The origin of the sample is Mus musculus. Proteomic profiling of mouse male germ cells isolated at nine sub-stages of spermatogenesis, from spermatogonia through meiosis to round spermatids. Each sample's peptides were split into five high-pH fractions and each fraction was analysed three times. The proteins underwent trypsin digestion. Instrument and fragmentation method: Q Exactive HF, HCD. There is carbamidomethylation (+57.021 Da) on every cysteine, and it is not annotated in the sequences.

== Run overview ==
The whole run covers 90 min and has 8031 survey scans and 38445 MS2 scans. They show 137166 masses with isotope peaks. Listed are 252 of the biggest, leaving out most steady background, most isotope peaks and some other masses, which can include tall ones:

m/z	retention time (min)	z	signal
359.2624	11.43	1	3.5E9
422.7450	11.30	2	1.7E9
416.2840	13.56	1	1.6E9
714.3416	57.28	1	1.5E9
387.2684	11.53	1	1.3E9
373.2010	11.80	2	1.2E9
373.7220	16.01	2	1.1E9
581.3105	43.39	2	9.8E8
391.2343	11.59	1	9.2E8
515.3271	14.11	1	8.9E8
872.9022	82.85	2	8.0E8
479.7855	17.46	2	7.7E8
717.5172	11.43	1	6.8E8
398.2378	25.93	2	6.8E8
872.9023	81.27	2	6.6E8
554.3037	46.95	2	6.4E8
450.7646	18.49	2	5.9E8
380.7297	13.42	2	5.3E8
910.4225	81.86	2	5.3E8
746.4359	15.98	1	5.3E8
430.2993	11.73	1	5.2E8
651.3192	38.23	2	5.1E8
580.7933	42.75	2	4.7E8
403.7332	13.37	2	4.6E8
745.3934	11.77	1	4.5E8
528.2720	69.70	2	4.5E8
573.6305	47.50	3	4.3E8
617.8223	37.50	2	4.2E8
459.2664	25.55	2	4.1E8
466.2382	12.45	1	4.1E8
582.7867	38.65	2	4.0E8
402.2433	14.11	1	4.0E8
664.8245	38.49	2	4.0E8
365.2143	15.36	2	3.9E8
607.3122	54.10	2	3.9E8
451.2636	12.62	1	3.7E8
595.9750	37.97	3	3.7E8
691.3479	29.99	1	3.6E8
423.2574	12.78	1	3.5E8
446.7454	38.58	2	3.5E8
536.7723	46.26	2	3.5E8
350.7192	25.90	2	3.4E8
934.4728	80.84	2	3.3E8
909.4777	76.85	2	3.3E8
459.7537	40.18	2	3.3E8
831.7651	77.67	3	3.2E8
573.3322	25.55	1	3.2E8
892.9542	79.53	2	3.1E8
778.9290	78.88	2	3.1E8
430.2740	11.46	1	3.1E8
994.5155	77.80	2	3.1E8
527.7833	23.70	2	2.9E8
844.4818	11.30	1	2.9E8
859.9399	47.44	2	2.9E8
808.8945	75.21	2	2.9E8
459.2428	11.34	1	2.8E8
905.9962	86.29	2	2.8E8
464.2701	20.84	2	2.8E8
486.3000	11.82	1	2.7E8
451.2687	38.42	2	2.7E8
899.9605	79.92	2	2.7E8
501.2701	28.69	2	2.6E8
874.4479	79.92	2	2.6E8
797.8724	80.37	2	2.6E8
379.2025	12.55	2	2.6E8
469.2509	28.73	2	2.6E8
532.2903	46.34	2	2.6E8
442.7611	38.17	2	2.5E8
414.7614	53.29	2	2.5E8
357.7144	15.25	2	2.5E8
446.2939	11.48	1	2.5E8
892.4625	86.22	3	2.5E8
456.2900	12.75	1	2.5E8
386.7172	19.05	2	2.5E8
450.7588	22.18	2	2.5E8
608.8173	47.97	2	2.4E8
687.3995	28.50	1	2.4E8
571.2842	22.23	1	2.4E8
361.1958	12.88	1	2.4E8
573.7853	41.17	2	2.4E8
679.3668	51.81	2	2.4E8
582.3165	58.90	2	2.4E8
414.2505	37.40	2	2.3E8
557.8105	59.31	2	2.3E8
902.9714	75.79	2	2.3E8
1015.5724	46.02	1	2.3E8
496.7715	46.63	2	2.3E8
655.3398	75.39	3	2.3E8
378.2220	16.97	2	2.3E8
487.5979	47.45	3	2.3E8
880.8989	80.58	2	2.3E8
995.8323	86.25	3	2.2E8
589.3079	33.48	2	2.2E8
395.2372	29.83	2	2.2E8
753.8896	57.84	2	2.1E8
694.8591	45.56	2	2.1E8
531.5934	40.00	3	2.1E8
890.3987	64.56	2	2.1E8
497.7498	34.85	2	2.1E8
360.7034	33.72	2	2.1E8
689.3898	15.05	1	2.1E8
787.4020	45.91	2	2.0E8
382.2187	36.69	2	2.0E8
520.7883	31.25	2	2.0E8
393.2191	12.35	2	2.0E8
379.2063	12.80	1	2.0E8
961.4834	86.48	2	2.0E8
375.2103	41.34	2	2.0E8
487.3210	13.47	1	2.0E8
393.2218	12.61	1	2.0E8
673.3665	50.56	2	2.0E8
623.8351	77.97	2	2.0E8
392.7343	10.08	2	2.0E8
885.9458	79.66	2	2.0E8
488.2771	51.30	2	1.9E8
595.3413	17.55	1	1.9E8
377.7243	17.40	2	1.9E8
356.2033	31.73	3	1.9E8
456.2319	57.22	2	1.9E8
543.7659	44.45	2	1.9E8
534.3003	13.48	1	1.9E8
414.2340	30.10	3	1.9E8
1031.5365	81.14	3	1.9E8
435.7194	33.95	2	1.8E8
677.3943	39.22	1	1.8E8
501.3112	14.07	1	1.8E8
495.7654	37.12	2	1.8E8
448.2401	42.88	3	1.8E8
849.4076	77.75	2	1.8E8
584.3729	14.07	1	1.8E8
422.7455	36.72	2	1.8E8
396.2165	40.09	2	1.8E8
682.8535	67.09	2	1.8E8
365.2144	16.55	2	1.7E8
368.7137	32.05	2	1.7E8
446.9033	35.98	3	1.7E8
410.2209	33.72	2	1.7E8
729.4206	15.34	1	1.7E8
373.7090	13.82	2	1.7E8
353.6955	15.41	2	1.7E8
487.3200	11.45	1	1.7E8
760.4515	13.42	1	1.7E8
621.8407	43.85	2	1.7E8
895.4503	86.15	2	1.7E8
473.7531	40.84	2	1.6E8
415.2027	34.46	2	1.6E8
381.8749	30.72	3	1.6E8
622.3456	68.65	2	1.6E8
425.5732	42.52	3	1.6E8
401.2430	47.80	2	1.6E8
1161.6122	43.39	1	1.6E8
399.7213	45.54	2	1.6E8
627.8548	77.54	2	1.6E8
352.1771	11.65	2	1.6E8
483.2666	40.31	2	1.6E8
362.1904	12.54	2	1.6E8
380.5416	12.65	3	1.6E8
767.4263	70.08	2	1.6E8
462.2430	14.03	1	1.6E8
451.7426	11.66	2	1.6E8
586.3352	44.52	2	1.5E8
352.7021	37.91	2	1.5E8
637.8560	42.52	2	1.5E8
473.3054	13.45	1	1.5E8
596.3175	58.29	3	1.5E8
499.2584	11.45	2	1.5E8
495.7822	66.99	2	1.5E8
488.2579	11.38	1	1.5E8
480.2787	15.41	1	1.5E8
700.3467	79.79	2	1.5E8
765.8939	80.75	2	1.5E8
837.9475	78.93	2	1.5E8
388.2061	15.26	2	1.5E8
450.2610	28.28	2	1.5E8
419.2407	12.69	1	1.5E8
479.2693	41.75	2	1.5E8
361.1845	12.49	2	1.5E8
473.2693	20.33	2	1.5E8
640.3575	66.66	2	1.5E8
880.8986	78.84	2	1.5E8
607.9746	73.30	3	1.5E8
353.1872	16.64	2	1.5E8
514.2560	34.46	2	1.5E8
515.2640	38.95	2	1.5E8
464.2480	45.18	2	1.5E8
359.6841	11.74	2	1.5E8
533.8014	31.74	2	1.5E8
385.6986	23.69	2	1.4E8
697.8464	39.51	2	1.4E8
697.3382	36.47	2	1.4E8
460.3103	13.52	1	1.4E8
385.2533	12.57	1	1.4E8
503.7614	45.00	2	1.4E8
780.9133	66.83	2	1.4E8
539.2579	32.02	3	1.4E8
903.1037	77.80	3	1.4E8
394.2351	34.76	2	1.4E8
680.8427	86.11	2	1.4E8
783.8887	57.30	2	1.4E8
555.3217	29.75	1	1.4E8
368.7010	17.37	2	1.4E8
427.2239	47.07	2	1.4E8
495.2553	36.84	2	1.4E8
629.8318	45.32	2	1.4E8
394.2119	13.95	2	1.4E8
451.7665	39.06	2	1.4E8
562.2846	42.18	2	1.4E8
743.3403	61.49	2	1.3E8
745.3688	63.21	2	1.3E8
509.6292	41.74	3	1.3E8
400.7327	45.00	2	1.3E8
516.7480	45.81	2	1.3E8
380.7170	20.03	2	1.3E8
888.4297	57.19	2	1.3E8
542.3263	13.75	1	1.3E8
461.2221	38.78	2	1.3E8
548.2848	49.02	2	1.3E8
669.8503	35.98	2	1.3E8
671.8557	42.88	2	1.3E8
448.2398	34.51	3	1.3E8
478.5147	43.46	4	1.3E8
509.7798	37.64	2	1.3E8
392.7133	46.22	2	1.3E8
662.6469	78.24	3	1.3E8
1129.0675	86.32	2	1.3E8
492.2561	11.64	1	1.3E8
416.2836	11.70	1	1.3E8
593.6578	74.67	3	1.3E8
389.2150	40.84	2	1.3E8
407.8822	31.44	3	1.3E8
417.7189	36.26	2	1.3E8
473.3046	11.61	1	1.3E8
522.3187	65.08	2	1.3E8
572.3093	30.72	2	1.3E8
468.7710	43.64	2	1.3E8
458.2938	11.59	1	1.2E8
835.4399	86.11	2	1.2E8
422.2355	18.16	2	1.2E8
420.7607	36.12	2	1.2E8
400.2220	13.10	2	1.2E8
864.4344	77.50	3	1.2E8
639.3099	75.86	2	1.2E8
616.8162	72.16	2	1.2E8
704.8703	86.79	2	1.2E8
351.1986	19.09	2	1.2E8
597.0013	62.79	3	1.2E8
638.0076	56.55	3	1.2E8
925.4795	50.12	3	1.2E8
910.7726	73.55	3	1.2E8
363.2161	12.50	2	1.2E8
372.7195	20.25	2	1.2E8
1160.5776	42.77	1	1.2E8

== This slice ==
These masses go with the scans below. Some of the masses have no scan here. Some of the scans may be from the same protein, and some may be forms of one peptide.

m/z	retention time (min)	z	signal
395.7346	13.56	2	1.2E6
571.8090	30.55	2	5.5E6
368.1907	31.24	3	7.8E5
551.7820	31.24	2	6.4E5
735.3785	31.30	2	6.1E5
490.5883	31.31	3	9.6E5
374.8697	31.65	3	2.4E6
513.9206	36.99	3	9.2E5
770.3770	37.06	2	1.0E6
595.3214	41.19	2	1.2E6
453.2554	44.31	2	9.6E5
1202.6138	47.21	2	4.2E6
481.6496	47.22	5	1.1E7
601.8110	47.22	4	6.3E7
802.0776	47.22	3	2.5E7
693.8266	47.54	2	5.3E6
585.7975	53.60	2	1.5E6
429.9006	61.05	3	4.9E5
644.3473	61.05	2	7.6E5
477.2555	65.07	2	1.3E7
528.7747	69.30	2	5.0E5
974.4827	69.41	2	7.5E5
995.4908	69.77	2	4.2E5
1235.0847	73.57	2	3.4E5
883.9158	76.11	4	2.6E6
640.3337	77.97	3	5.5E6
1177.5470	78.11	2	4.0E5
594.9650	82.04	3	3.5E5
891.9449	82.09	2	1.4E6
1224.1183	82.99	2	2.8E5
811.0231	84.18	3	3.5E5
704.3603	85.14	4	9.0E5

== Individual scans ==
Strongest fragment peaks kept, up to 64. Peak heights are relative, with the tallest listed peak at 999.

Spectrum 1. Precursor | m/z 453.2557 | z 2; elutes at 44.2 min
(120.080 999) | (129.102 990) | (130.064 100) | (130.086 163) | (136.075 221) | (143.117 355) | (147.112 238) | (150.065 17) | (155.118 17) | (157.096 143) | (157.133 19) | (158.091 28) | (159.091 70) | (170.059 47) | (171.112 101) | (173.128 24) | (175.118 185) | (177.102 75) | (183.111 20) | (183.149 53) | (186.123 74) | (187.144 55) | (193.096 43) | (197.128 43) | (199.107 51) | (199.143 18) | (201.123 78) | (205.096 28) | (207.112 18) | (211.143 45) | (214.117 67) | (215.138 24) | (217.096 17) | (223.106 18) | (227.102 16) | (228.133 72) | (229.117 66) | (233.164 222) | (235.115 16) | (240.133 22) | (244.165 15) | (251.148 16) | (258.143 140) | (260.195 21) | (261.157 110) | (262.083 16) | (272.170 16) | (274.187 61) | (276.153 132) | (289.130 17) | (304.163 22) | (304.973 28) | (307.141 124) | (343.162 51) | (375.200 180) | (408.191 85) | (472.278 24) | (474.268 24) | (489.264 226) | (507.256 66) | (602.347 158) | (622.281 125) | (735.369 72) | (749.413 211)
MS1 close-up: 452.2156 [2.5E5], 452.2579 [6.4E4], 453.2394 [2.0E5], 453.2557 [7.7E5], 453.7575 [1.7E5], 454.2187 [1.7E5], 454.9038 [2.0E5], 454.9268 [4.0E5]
Candidates, best first: {"GVFINVEK": "99%"}
Peak labels: immonium F at 120.080; a2 at 129.102; y1-NH3 at 130.086; y1 at 147.112; b2 at 157.096; int(NV-CO) at 186.123; int(VE-CO) at 201.123; int(NV) at 214.117; int(IN) at 228.133; int(VE) at 229.117; int(FI-CO) at 233.164; y2-H2O at 258.143; int(FI) at 261.157; y2 at 276.153; b3 at 304.163; int(NVE) at 343.162; int(FIN) at 375.200; int(VFIN) at 474.268; y4 at 489.264; y5 at 602.347; y6 at 749.413
Likely interfering peptide: GLLDVTCK [z=2] - b2 at 171.112; y2 at 307.141; y3 at 408.191; y4 at 507.256; y5 at 622.281; y6 at 735.369

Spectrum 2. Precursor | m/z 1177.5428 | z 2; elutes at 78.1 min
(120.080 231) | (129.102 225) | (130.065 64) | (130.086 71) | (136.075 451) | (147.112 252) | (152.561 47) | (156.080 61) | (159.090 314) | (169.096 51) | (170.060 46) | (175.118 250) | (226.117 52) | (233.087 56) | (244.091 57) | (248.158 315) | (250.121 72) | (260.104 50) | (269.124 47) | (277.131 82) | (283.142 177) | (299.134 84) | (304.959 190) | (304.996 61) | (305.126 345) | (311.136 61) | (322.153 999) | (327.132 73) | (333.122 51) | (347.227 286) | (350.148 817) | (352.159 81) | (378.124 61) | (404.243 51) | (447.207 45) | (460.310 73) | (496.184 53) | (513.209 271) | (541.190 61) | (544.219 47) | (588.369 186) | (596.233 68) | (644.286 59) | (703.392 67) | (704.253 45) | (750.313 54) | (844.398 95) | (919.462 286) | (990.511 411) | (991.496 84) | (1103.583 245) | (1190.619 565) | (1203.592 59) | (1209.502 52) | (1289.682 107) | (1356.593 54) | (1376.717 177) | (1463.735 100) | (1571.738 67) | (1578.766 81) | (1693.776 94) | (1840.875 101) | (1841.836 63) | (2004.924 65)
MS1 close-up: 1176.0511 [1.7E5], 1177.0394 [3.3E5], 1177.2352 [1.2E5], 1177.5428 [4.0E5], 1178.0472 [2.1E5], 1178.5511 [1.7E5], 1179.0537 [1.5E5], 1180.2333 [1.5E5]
Candidates, best first: {"WYYFDDSSVSLASEDQIVTK at M+1": "99%"}
Peak labels: immonium F at 120.080; y1-H2O at 129.102; y1-NH3 at 130.086; immonium Y at 136.075; y1 at 147.112; immonium W at 159.090; int(DQ) at 244.091; y2 at 248.158; int(YF-CO) at 283.142; int(YY-CO) at 299.134; int(YF) at 311.136; a2 at 322.153; int(YY) at 327.132; y3 at 347.227; b2 at 350.148; int(FDD) at 378.124; y4 at 460.310; b3 at 513.209; int(YFDD) at 541.190; y5 at 588.369; y6 at 703.392; y8 at 919.462; y9 at 990.511; y10 at 1103.583; y11 at 1190.619; y12 at 1289.682; y13 at 1376.717; y14 at 1463.735; y15 at 1578.766; y17 at 1840.875

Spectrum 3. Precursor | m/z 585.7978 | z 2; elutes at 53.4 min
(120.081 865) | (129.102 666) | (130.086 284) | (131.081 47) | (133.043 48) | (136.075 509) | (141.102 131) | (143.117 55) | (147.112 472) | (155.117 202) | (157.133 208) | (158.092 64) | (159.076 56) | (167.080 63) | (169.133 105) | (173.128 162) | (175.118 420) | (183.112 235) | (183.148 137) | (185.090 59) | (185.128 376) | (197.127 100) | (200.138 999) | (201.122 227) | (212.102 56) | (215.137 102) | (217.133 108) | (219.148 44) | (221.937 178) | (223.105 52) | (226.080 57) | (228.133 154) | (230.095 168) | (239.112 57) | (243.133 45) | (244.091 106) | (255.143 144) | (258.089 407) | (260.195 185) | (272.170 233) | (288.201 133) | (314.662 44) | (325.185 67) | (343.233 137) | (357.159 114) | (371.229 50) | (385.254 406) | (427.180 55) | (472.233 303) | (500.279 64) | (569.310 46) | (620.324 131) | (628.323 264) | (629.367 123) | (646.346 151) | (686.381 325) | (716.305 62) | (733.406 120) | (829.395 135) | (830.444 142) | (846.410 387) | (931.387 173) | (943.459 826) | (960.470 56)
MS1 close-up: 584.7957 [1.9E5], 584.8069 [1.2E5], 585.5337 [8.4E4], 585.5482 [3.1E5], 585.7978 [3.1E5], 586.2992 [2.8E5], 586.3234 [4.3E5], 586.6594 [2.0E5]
Candidates, best first: {"NLPCVSDLPR": "99%"}
Peak labels: immonium C(cam) at 133.043; y1-NH3 at 158.092; y1 at 175.118; a2 at 200.138; b2 at 228.133; y2-NH3 at 255.143; y2 at 272.170; b3 at 325.185; int(PCV) at 357.159; y3 at 385.254; y8 2+ at 472.233; y4 at 500.279; y6 at 686.381; y7 at 846.410; y8 at 943.459

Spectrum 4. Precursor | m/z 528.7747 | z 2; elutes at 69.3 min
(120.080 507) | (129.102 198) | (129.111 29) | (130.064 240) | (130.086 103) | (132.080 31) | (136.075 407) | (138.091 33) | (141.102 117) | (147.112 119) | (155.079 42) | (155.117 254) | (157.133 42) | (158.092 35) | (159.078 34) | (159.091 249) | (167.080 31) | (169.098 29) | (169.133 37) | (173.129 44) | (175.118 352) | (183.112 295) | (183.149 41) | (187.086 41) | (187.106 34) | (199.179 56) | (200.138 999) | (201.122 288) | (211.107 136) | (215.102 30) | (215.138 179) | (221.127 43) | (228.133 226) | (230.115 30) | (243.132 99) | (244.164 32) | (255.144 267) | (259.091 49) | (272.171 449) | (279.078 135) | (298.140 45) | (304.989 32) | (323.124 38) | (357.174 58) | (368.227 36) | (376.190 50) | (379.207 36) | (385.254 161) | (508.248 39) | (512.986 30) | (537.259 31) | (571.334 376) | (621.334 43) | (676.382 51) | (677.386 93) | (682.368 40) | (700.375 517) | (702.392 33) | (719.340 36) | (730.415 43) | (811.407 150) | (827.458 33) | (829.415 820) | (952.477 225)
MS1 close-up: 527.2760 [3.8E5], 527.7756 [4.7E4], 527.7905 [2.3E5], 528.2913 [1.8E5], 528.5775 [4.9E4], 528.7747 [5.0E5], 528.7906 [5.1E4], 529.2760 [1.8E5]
Candidates, best first: {"NLEEWLPR": "99%"}
Peak labels: y1-NH3 at 158.092; immonium W at 159.091; y1 at 175.118; a2 at 200.138; b2-NH3 at 211.107; int(LE-CO) at 215.138; b2 at 228.133; int(LE) at 243.132; y2-NH3 at 255.144; int(EE) at 259.091; y2 at 272.171; b3 at 357.174; y3-NH3 at 368.227; y3 at 385.254; y4 at 571.334; y5-H2O at 682.368; y5 at 700.375; y6-H2O at 811.407; y6 at 829.415

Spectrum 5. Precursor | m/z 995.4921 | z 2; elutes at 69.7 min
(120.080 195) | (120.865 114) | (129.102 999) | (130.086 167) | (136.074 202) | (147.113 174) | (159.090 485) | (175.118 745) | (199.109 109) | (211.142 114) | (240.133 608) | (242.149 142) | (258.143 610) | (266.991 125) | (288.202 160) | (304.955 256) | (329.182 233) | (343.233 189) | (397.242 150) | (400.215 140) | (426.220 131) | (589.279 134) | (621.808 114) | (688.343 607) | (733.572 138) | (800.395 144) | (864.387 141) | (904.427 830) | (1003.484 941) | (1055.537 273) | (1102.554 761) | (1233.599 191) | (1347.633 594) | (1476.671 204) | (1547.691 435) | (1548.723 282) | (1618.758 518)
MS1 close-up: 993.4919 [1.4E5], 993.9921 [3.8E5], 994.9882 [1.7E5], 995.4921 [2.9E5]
Candidates, best first: {"LSGIAAENMVVTDVYNHR at M+1": "99%"}
Peak labels: immonium Y at 136.074; y1 at 175.118; b3-H2O at 240.133; int(GIA) at 242.149; b3 at 258.143; int(SGIA) at 329.182; y3 at 426.220; y4 at 589.279; y5 at 688.343; y7 at 904.427; y8 at 1003.484; y9 at 1102.554; y10 at 1233.599; y11 at 1347.633; y12 at 1476.671; y13 at 1547.691; y14 at 1618.758

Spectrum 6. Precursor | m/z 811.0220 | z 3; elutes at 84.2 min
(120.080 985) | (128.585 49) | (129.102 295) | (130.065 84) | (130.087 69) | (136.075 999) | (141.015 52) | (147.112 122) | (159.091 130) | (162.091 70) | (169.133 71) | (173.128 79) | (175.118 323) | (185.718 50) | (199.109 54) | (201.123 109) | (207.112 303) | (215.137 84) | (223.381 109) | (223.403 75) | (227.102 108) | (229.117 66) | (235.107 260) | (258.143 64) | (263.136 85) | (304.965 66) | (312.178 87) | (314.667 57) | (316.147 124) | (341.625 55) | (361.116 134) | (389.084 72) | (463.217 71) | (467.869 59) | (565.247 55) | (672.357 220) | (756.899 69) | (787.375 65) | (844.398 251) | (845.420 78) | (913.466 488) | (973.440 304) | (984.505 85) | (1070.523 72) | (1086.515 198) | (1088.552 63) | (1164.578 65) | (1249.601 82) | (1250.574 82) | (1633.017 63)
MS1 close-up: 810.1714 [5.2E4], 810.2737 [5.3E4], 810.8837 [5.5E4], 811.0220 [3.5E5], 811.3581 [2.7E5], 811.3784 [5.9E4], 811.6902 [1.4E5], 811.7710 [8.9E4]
Candidates, best first: {"FSLDVCEAMEYLEGN(+0.98)NFVHR": "95%"}
Peak labels: immonium F at 120.080; immonium Y at 136.075; int(SL-CO) at 173.128; y1 at 175.118; int(SL) at 201.123; a2 at 207.112; int(LD) at 229.117; b2 at 235.107; y2 at 312.178; int(SLD) at 316.147; int(CEA) at 361.116; b4 at 463.217; y5 at 672.357; y6 at 787.375; y7 at 844.398; y8 at 973.440; y9 at 1086.515; y10 at 1249.601

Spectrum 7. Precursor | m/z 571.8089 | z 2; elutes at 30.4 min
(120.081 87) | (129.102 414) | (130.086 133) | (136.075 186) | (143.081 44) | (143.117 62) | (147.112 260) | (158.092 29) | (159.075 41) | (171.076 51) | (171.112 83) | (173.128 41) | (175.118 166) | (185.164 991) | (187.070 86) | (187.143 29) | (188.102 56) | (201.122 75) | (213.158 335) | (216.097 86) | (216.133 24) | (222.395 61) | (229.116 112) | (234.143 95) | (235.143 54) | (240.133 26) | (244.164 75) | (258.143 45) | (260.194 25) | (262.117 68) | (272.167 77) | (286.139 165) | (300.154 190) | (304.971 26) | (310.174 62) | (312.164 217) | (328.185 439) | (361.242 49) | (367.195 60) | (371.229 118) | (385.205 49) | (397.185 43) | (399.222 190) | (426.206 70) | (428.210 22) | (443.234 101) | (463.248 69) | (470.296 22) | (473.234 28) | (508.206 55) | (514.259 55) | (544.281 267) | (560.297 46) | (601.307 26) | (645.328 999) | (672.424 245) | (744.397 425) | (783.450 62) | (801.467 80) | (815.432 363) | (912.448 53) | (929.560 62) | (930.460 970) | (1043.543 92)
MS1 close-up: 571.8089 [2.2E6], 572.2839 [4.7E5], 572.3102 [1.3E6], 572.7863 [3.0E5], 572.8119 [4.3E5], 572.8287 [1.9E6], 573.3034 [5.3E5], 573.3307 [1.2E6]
Candidates, best first: {"VLDAVTTNPGR": "99%"}
Peak labels: int(AV-CO) at 143.117; y1-NH3 at 158.092; int(DA-CO) at 159.075; int(AV) at 171.112; int(VT-CO) at 173.128; y1 at 175.118; a2 at 185.164; int(DA) at 187.070; int(TN-CO) at 188.102; int(VT) at 201.122; b2 at 213.158; int(TN) at 216.097; int(LD) at 229.116; int(DAV) at 286.139; int(LDA) at 300.154; b3-H2O at 310.174; y3-NH3 at 312.164; b3 at 328.185; a4 at 371.229; b4 at 399.222; y4-NH3 at 426.206; y4 at 443.234; y5 at 544.281; y6 at 645.328; y7 at 744.397; y8 at 815.432; y9-H2O at 912.448; y9 at 930.460; y10 at 1043.543

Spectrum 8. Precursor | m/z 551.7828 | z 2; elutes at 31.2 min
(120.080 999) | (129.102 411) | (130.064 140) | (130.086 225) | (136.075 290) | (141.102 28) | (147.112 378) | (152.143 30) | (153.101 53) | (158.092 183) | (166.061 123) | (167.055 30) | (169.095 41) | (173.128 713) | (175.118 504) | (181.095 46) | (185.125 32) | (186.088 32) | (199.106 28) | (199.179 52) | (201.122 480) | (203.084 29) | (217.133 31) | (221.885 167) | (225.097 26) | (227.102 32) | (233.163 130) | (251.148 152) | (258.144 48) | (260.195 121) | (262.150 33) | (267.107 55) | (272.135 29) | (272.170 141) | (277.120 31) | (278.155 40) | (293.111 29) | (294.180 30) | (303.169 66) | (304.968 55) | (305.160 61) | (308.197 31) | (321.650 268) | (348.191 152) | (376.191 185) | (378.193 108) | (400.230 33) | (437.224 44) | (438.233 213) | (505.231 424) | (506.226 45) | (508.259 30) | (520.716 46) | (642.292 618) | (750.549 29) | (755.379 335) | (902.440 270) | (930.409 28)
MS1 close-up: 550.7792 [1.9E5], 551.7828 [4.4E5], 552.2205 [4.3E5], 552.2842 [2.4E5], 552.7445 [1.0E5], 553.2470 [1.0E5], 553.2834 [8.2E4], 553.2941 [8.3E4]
Candidates, best first: {"SLFIHESNR": "99%"}
Peak labels: immonium F at 120.080; y1-NH3 at 158.092; a2 at 173.128; y1 at 175.118; b2 at 201.122; int(IH) at 251.148; int(HE) at 267.107; y2-NH3 at 272.135; y5 2+ at 321.650; b3 at 348.191; y3 at 376.191; y6 2+ at 378.193; y4 at 505.231; y5 at 642.292; y6 at 755.379; y7 at 902.440

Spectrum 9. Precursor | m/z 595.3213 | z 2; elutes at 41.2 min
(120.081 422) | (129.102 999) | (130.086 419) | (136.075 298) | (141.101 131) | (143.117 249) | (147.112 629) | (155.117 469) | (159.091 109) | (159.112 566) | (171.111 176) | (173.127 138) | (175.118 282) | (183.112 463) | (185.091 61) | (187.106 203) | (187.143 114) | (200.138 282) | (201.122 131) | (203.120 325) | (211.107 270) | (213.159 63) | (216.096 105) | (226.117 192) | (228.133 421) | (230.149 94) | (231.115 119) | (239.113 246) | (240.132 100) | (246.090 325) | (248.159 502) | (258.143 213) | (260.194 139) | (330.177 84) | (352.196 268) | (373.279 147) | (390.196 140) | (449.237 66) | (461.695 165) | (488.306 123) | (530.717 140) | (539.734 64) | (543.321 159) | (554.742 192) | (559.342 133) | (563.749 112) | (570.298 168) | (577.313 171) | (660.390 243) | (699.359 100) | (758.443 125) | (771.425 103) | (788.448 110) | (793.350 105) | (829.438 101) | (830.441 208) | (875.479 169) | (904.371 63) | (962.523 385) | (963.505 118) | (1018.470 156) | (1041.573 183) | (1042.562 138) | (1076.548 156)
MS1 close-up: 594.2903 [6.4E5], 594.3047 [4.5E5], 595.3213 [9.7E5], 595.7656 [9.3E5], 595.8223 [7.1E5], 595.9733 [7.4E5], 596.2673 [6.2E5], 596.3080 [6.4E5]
Candidates, best first: {"LNSSQTADLLK": "99%"}
Peak labels: y1-H2O at 129.102; y1-NH3 at 130.086; y1 at 147.112; a2 at 200.138; b2-NH3 at 211.107; b2 at 228.133; y2 at 260.194; y3 at 373.279; y4 at 488.306; y5 at 559.342; y6 at 660.390; y7-NH3 at 771.425; y7 at 788.448; y8 at 875.479; y10 at 1076.548

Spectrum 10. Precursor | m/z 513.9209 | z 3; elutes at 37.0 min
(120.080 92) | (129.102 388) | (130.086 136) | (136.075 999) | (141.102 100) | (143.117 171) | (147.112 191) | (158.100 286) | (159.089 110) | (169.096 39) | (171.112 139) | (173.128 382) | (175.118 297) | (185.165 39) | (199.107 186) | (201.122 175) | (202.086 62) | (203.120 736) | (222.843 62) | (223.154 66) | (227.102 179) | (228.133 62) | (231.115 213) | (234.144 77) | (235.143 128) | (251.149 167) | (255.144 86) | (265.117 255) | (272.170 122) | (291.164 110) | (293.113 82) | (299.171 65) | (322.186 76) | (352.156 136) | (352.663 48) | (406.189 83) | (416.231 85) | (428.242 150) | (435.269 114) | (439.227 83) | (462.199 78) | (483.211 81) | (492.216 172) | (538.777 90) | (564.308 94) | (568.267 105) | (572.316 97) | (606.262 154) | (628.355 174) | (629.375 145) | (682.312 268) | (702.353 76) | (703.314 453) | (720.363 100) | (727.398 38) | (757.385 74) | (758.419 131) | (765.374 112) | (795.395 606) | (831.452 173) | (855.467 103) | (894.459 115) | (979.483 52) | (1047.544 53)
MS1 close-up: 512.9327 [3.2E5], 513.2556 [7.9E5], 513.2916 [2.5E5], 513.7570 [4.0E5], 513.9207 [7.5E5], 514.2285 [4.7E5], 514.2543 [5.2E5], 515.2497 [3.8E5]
Candidates, best first: {"HLALESSVPSCSPR": "99%"}
Peak labels: y1 at 175.118; a2 at 223.154; b2 at 251.149; y2-NH3 at 255.144; y2 at 272.170; b3 at 322.186; b4 at 435.269; b5 at 564.308; y5 at 606.262; y6 at 703.314; b7-H2O at 720.363

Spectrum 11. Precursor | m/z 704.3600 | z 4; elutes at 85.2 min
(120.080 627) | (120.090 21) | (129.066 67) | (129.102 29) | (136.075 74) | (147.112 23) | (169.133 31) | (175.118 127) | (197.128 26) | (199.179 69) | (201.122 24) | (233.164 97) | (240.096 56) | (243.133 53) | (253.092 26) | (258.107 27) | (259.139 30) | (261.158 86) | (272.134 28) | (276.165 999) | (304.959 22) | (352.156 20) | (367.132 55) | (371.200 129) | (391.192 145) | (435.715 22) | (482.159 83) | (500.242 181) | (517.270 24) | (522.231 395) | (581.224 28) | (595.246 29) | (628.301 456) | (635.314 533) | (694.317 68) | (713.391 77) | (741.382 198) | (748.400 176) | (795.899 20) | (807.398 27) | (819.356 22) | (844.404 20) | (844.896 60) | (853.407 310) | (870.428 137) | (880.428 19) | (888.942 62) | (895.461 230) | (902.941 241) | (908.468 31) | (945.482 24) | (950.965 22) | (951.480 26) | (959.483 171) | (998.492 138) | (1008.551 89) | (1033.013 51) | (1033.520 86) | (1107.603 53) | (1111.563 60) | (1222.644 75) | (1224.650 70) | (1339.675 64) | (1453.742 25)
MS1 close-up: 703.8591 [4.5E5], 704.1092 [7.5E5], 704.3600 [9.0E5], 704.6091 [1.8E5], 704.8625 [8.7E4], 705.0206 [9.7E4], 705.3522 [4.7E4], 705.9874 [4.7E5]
Candidates, best first: {"RDVEQLEQLIDNHDVIFLLMDTR at M+2": "99%"}
Peak labels: immonium F at 120.080; y1 at 175.118; int(IF-CO) at 233.164; int(EQ-H2O) at 240.096; int(LE) at 243.133; int(HD) at 253.092; int(EQ) at 258.107; y2-NH3 at 259.139; int(IF) at 261.158; b2 at 272.134; y2 at 276.165; int(DNH) at 367.132; b3 at 371.200; y3 at 391.192; b7 2+ at 435.715; int(DNHD) at 482.159; b4 at 500.242; y4 at 522.231; b5 at 628.301; y5 at 635.314; a6 at 713.391; b6 at 741.382; y6 at 748.400; b13 2+ at 795.899; b14-H2O 2+ at 844.404; b14-NH3 2+ at 844.896; b14 2+ at 853.407; b7 at 870.428; y7 at 895.461; b15 2+ at 902.941; b16-NH3 2+ at 950.965; b16 2+ at 959.483; b8 at 998.492; y8 at 1008.551; b17 2+ at 1033.013; b17 2+ isotope at 1033.520; y9 at 1107.603; b9 at 1111.563; y10 at 1222.644; b10 at 1224.650; b11 at 1339.675

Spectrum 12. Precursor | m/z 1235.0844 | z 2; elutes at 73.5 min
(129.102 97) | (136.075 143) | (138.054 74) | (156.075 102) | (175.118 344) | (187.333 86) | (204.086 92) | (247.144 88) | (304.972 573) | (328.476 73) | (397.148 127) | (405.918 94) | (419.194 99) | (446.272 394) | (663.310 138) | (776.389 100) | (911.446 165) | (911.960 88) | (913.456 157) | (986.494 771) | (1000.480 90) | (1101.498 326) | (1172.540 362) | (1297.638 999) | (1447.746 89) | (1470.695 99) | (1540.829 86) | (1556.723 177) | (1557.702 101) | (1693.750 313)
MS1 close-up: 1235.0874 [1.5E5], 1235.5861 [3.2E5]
Candidates, best first: {"FVDGLMIHSGDPVN(+0.98)YYVDTAVR": "90%"}
Peak labels: immonium Y at 136.075; y1 at 175.118; b2 at 247.144; int(HSGD) at 397.148; b4 at 419.194; y4 at 446.272; b6 at 663.310; b7 at 776.389; b8 at 913.456; y8 at 986.494; b9 at 1000.480; b11 at 1172.540; y11 at 1297.638; y14 at 1556.723; y15 at 1693.750

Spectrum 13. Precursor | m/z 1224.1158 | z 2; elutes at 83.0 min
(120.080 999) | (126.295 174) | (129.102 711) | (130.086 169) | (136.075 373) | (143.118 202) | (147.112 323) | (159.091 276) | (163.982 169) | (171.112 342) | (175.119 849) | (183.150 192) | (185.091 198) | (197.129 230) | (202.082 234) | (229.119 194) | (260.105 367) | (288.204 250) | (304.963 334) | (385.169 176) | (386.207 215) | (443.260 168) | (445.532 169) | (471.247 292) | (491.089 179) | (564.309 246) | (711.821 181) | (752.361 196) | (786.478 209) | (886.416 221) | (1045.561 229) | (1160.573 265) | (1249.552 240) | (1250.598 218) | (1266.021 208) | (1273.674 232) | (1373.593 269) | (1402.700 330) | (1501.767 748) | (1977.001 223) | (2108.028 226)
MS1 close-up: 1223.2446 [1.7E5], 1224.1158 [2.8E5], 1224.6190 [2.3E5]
Candidates, best first: {"AVSNVFNDVVELDSGDGNITLLR": "90%"}
Peak labels: immonium F at 120.080; a2 at 143.118; b2 at 171.112; y1 at 175.119; int(SN) at 202.082; int(VE) at 229.119; y2 at 288.204; y7 at 786.478; y10 at 1045.561; y11 at 1160.573; y12 at 1273.674; b13 at 1402.700; y14 at 1501.767; y18 at 1977.001

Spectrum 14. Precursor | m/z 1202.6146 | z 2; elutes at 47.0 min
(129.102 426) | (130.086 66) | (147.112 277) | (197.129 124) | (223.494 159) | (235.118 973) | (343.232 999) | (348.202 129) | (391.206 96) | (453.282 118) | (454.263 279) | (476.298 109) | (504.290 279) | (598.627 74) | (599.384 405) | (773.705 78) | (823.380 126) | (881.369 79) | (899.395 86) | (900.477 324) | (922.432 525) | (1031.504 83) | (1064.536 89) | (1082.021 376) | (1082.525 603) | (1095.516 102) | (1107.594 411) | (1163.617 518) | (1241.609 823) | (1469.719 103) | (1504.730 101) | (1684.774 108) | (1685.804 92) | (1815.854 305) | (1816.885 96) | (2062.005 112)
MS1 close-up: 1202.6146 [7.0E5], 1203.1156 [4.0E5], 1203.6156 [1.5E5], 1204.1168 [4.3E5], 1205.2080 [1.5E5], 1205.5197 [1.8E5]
Candidates, best first: {"IKPHLMSQEVPEDWDKQPVK": "99%"}
Peak labels: y1-H2O at 129.102; y1-NH3 at 130.086; y1 at 147.112; int(VP) at 197.129; int(PH) at 235.118; y3 at 343.232; int(PHL) at 348.202; y4-H2O at 453.282; y4-NH3 at 454.263; b4 at 476.298; y5 at 599.384; y7 at 900.477; b17 2+ at 1031.504; b9 at 1064.536; y18 2+ at 1082.021; y18 2+ isotope at 1082.525; b10 at 1163.617; y10 at 1241.609; y12 at 1469.719; b13 at 1504.730; y15 at 1815.854; b17 at 2062.005

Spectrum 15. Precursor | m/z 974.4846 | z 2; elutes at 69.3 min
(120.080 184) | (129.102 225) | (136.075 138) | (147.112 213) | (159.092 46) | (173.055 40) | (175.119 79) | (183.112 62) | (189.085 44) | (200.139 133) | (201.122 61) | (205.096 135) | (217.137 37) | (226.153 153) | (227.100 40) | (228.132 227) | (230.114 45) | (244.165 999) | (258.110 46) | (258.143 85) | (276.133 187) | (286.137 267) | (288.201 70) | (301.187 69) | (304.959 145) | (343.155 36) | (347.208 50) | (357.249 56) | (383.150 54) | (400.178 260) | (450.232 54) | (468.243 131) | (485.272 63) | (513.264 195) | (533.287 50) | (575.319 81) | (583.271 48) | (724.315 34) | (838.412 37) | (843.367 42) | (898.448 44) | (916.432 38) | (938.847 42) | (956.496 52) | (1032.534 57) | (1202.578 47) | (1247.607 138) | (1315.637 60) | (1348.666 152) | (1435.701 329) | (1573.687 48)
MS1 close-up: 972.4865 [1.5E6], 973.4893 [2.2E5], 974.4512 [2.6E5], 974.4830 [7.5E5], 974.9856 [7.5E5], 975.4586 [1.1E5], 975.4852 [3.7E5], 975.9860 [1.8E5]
Candidates, best first: {"DGLNLSTSQQESISMIPK": "99%"}
Peak labels: y1-H2O at 129.102; y1 at 147.112; b2 at 173.055; int(LS-H2O) at 183.112; int(ST) at 189.085; int(LN-CO) at 200.139; int(LS) at 201.122; y2-H2O at 226.153; int(LN) at 228.132; y2 at 244.165; a3 at 258.143; b3 at 286.137; y3 at 357.249; b4-NH3 at 383.150; b4 at 400.178; a5 at 485.272; b5 at 513.264; y5 at 575.319; b6-NH3 at 583.271; b9 at 916.432; y9 at 1032.534; y12 at 1348.666; y13 at 1435.701

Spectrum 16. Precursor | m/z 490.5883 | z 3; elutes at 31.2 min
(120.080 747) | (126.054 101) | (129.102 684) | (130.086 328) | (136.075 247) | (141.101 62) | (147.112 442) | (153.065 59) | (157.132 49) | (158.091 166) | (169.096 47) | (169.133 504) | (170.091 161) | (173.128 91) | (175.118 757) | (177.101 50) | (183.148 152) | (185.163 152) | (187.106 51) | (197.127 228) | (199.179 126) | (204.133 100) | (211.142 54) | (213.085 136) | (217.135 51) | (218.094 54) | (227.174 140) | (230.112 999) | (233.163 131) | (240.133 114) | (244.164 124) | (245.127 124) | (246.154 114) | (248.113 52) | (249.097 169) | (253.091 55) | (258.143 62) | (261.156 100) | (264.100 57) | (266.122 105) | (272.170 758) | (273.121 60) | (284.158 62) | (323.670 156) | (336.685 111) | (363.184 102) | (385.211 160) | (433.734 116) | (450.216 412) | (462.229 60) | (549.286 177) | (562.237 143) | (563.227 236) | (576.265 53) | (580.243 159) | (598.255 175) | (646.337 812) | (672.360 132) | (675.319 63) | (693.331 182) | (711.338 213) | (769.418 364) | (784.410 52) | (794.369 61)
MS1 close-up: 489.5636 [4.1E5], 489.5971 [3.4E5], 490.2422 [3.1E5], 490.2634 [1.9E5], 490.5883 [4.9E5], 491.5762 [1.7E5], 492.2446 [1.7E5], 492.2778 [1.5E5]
Candidates, best first: {"QHSSGTLLPVSSEK": "99%"}
Peak labels: y1-H2O at 129.102; y1-NH3 at 130.086; y1 at 147.112; b2-H2O at 248.113; b2-NH3 at 249.097; y2-H2O at 258.143; b2 at 266.122; int(PVS) at 284.158; y6 2+ at 323.670; y3 at 363.184; y4 at 450.216; y5 at 549.286; b6-H2O at 580.243; b6 at 598.255; y6 at 646.337; b7-H2O at 693.331; b7 at 711.338

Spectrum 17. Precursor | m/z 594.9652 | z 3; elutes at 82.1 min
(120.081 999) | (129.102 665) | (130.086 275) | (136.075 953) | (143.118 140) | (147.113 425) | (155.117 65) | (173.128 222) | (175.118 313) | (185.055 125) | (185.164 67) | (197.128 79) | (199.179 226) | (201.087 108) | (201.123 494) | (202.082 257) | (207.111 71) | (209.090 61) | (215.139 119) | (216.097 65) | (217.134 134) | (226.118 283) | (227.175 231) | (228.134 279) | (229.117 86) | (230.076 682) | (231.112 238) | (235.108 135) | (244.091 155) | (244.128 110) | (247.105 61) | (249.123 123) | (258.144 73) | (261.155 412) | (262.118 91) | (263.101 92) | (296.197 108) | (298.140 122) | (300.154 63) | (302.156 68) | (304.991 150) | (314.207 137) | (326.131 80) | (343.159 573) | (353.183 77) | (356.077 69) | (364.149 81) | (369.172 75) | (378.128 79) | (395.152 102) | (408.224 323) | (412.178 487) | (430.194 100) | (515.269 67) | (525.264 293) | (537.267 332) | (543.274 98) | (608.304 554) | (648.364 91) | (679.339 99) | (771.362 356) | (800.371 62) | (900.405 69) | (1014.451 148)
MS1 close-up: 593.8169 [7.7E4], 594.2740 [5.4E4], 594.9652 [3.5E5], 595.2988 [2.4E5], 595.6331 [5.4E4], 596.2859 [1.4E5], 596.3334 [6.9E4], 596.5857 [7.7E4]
Candidates, best first: {"NDISLILNEYAEFNK": "99%"}
Peak labels: immonium F at 120.081; y1-H2O at 129.102; y1-NH3 at 130.086; immonium Y at 136.075; y1 at 147.113; int(IS-CO) at 173.128; int(LI-CO) at 199.179; int(AE) at 201.087; int(IS) at 201.123; a2 at 202.082; int(YA-CO) at 207.111; int(NE-CO) at 216.097; int(LI) at 227.175; int(LN) at 228.134; int(DI) at 229.117; b2 at 230.076; int(YA) at 235.108; int(NE) at 244.091; y2-NH3 at 244.128; y2 at 261.155; int(FN) at 262.118; int(ISL-H2O) at 296.197; int(ISL) at 314.207; b3-NH3 at 326.131; b3 at 343.159; int(EYA) at 364.149; y3 at 408.224; b4-H2O at 412.178; b4 at 430.194; b5-H2O at 525.264; y4 at 537.267; b5 at 543.274; y5 at 608.304; y6 at 771.362; y7 at 900.405; y8 at 1014.451

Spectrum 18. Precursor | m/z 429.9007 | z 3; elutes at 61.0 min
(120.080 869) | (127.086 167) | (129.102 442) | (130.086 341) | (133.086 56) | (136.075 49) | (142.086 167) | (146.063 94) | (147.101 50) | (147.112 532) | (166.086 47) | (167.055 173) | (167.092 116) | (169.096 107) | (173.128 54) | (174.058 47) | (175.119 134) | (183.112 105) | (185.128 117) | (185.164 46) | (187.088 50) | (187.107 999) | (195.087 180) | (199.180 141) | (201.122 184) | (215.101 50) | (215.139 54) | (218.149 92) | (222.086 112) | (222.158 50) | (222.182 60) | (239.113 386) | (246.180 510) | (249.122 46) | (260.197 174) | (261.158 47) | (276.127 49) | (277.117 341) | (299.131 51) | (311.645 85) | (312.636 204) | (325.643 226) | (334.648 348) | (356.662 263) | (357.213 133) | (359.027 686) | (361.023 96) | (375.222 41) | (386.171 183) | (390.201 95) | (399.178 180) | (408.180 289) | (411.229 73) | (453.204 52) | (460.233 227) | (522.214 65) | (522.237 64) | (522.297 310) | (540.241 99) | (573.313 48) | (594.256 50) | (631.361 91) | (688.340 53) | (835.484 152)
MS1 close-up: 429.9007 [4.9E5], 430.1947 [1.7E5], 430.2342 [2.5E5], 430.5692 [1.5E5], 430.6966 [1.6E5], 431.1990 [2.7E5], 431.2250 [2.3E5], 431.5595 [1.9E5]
Candidates, best first: {"DVTHSIIFEVK": "99%"}
Peak labels: immonium F at 120.080; y1-H2O at 129.102; y1-NH3 at 130.086; y1 at 147.112; a2 at 187.107; b2 at 215.101; y2 at 246.180; y3-H2O at 357.213; y3 at 375.222; int(IFE) at 390.201; b4 at 453.204; b5-H2O at 522.237; y4 at 522.297; b5 at 540.241; y7 at 835.484

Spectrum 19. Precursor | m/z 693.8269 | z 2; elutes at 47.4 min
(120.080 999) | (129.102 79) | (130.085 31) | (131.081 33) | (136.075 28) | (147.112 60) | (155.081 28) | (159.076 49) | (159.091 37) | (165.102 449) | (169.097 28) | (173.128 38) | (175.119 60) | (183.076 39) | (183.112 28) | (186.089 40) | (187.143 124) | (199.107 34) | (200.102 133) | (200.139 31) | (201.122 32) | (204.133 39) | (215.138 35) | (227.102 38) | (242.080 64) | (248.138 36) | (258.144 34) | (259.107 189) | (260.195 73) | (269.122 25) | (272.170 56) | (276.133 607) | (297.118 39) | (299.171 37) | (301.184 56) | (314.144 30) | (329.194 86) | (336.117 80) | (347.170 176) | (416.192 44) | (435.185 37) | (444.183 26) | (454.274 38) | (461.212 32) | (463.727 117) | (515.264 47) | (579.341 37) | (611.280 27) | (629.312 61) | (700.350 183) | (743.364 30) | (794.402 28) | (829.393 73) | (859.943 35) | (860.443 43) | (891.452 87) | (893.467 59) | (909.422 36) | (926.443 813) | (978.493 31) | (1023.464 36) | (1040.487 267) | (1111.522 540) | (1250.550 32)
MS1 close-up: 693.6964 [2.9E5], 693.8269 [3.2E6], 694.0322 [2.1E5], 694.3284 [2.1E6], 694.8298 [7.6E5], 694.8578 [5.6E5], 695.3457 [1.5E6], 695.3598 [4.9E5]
Candidates, best first: {"FQANPEANWGPR": "99%"}
Peak labels: immonium F at 120.080; int(GP) at 155.081; immonium W at 159.091; y1 at 175.119; int(PE-CO) at 199.107; int(QA) at 200.102; int(PE) at 227.102; a2 at 248.138; b2-NH3 at 259.107; y2 at 272.170; b2 at 276.133; int(QAN) at 314.144; y3 at 329.194; b3 at 347.170; b4-NH3 at 444.183; b4 at 461.212; y8 2+ at 463.727; y5 at 629.312; y6 at 700.350; y7 at 829.393; y8-NH3 at 909.422; y8 at 926.443; y9-NH3 at 1023.464; y9 at 1040.487; y10 at 1111.522

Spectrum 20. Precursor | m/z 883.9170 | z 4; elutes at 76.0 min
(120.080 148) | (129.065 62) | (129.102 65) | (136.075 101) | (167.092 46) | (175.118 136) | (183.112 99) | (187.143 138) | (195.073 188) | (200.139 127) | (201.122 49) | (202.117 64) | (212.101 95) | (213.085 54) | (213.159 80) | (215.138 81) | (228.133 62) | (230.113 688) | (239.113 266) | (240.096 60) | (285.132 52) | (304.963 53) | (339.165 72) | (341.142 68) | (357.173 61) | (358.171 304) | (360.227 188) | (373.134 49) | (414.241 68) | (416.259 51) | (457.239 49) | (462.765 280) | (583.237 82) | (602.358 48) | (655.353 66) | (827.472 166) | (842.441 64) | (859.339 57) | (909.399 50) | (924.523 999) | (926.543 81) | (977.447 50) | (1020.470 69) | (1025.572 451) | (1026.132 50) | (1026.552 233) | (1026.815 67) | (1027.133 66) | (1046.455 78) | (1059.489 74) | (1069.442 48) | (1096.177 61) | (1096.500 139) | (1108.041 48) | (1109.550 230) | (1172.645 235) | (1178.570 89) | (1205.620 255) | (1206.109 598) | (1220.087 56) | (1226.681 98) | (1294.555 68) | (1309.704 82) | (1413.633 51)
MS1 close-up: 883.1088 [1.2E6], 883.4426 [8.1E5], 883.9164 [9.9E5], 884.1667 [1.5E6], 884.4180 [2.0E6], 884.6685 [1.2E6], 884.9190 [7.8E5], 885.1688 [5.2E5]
Candidates, best first: {"TQQVEQDMFAHPYQYELDHFTPPQSVLQR": "90%"}
Peak labels: immonium F at 120.080; immonium Y at 136.075; y1 at 175.118; int(QV-CO) at 200.139; a2 at 202.117; b2-H2O at 212.101; b2-NH3 at 213.085; int(VL) at 213.159; int(QV) at 228.133; b2 at 230.113; int(HF) at 285.132; int(QVE-H2O) at 339.165; b3-NH3 at 341.142; int(QVE) at 357.173; b3 at 358.171; int(EQD) at 373.134; y7 2+ at 414.241; y3 at 416.259; b4 at 457.239; y8 2+ at 462.765; y5 at 602.358; y11 2+ at 655.353; y7 at 827.472; y8 at 924.523; y9 at 1025.572; y25 3+ at 1026.132; b17-NH3 2+ at 1046.455; y18 2+ at 1109.550; y10 at 1172.645; y11 at 1309.704

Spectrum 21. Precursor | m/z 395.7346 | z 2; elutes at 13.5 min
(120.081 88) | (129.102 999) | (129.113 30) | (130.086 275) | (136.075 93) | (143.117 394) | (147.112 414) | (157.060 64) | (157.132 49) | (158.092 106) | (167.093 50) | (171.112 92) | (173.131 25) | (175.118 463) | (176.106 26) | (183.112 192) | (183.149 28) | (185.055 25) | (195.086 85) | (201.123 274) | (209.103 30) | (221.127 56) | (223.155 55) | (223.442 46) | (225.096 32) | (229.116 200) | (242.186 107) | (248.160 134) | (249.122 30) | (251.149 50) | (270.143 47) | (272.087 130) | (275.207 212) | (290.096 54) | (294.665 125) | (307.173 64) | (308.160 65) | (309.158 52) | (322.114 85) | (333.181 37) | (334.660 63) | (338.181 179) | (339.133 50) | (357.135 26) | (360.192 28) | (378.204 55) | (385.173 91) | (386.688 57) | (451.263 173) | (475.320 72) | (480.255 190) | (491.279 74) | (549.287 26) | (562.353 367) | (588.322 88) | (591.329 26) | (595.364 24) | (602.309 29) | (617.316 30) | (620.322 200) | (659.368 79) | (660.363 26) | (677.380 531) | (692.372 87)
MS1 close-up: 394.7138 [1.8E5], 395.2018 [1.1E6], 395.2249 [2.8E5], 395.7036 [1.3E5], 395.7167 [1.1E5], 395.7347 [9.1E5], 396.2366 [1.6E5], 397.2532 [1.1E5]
Candidates, best first: {"LDSSLKK": "99%"}
Peak labels: y1-H2O at 129.102; y1-NH3 at 130.086; y1 at 147.112; a2 at 201.123; b2 at 229.116; int(DSS-H2O) at 272.087; y2 at 275.207; int(DSS) at 290.096; b4-H2O at 385.173; y4 at 475.320; y5 at 562.353; y6-H2O at 659.368; y6 at 677.380

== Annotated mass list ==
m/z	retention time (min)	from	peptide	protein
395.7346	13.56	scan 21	LDSSLKK	Upf2
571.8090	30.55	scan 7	VLDAVTTNPGR	Trmt1
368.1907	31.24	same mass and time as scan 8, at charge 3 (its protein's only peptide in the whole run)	SLFIHESNR	Slf2 (rests on one peptide)
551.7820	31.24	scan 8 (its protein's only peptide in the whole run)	SLFIHESNR	Slf2 (rests on one peptide)
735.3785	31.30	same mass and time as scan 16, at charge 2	QHSSGTLLPVSSEK	Exoc1
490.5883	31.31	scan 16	QHSSGTLLPVSSEK	Exoc1
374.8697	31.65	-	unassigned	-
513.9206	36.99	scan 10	HLALESSVPSCSPR	Tasor2
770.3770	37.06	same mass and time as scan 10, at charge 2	HLALESSVPSCSPR	Tasor2
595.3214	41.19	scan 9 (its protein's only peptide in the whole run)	LNSSQTADLLK	Tmf1 (rests on one peptide)
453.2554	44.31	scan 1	GVFINVEK	Exoc1
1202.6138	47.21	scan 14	IKPHLMSQEVPEDWDKQPVK	P4hb
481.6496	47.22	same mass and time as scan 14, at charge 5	IKPHLMSQEVPEDWDKQPVK	P4hb
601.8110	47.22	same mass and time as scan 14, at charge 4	IKPHLMSQEVPEDWDKQPVK	P4hb
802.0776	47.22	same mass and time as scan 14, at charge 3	IKPHLMSQEVPEDWDKQPVK	P4hb
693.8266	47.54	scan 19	FQANPEANWGPR	Trmt1
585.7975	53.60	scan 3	NLPCVSDLPR	Tasor2
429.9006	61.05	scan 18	DVTHSIIFEVK	Atg7
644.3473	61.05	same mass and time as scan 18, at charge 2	DVTHSIIFEVK	Atg7
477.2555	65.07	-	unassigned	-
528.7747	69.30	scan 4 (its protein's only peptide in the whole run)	NLEEWLPR	Nthl1 (rests on one peptide)
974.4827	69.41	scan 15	DGLNLSTSQQESISMIPK	Tasor2
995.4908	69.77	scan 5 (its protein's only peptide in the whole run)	LSGIAAENMVVTDVYNHR at M+1	Usp4 (rests on one peptide)
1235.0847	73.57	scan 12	FVDGLMIHSGDPVN(+0.98)YYVDTAVR	Rps3
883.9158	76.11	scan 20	TQQVEQDMFAHPYQYELDHFTPPQSVLQR	Exosc10
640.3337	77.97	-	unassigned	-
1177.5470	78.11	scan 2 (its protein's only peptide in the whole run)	WYYFDDSSVSLASEDQIVTK at M+1	Usp4 (rests on one peptide)
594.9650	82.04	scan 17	NDISLILNEYAEFNK	Tasor2
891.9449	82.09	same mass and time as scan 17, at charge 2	NDISLILNEYAEFNK	Tasor2
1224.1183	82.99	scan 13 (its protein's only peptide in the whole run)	AVSNVFNDVVELDSGDGNITLLR	Mindy4 (rests on one peptide)
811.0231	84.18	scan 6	FSLDVCEAMEYLEGN(+0.98)NFVHR	Csk
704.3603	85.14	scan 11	RDVEQLEQLIDNHDVIFLLMDTR at M+2	Atg7

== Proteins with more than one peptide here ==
- Scans 1 and 16: 2 peptides of Exocyst complex component 1 (Exoc1, Q8R3S6). These scans cover residues 563-576 and 708-715 of its 894 residues.
- Scans 2 and 5: 2 peptides of Ubiquitin carboxyl-terminal hydrolase 4 (Usp4, P35123). These scans cover residues 525-542 and 893-912 of its 962 residues.
- Scans 3, 10, 15 and 17: 4 peptides of Protein TASOR 2 (Tasor2, Q5DTT3). These scans cover residues 497-514, 551-560, 1529-1542 and 2060-2074 of its 2382 residues.
- Scans 7 and 19: 2 peptides of tRNA (guanine(26)-N(2))-dimethyltransferase (Trmt1, Q3TX08). These scans cover residues 410-420 and 550-561 of its 663 residues.
- Scans 11 and 18: 2 peptides of Ubiquitin-like modifier-activating enzyme ATG7 (Atg7, Q9D906). These scans cover residues 274-284 and 452-474 of its 698 residues.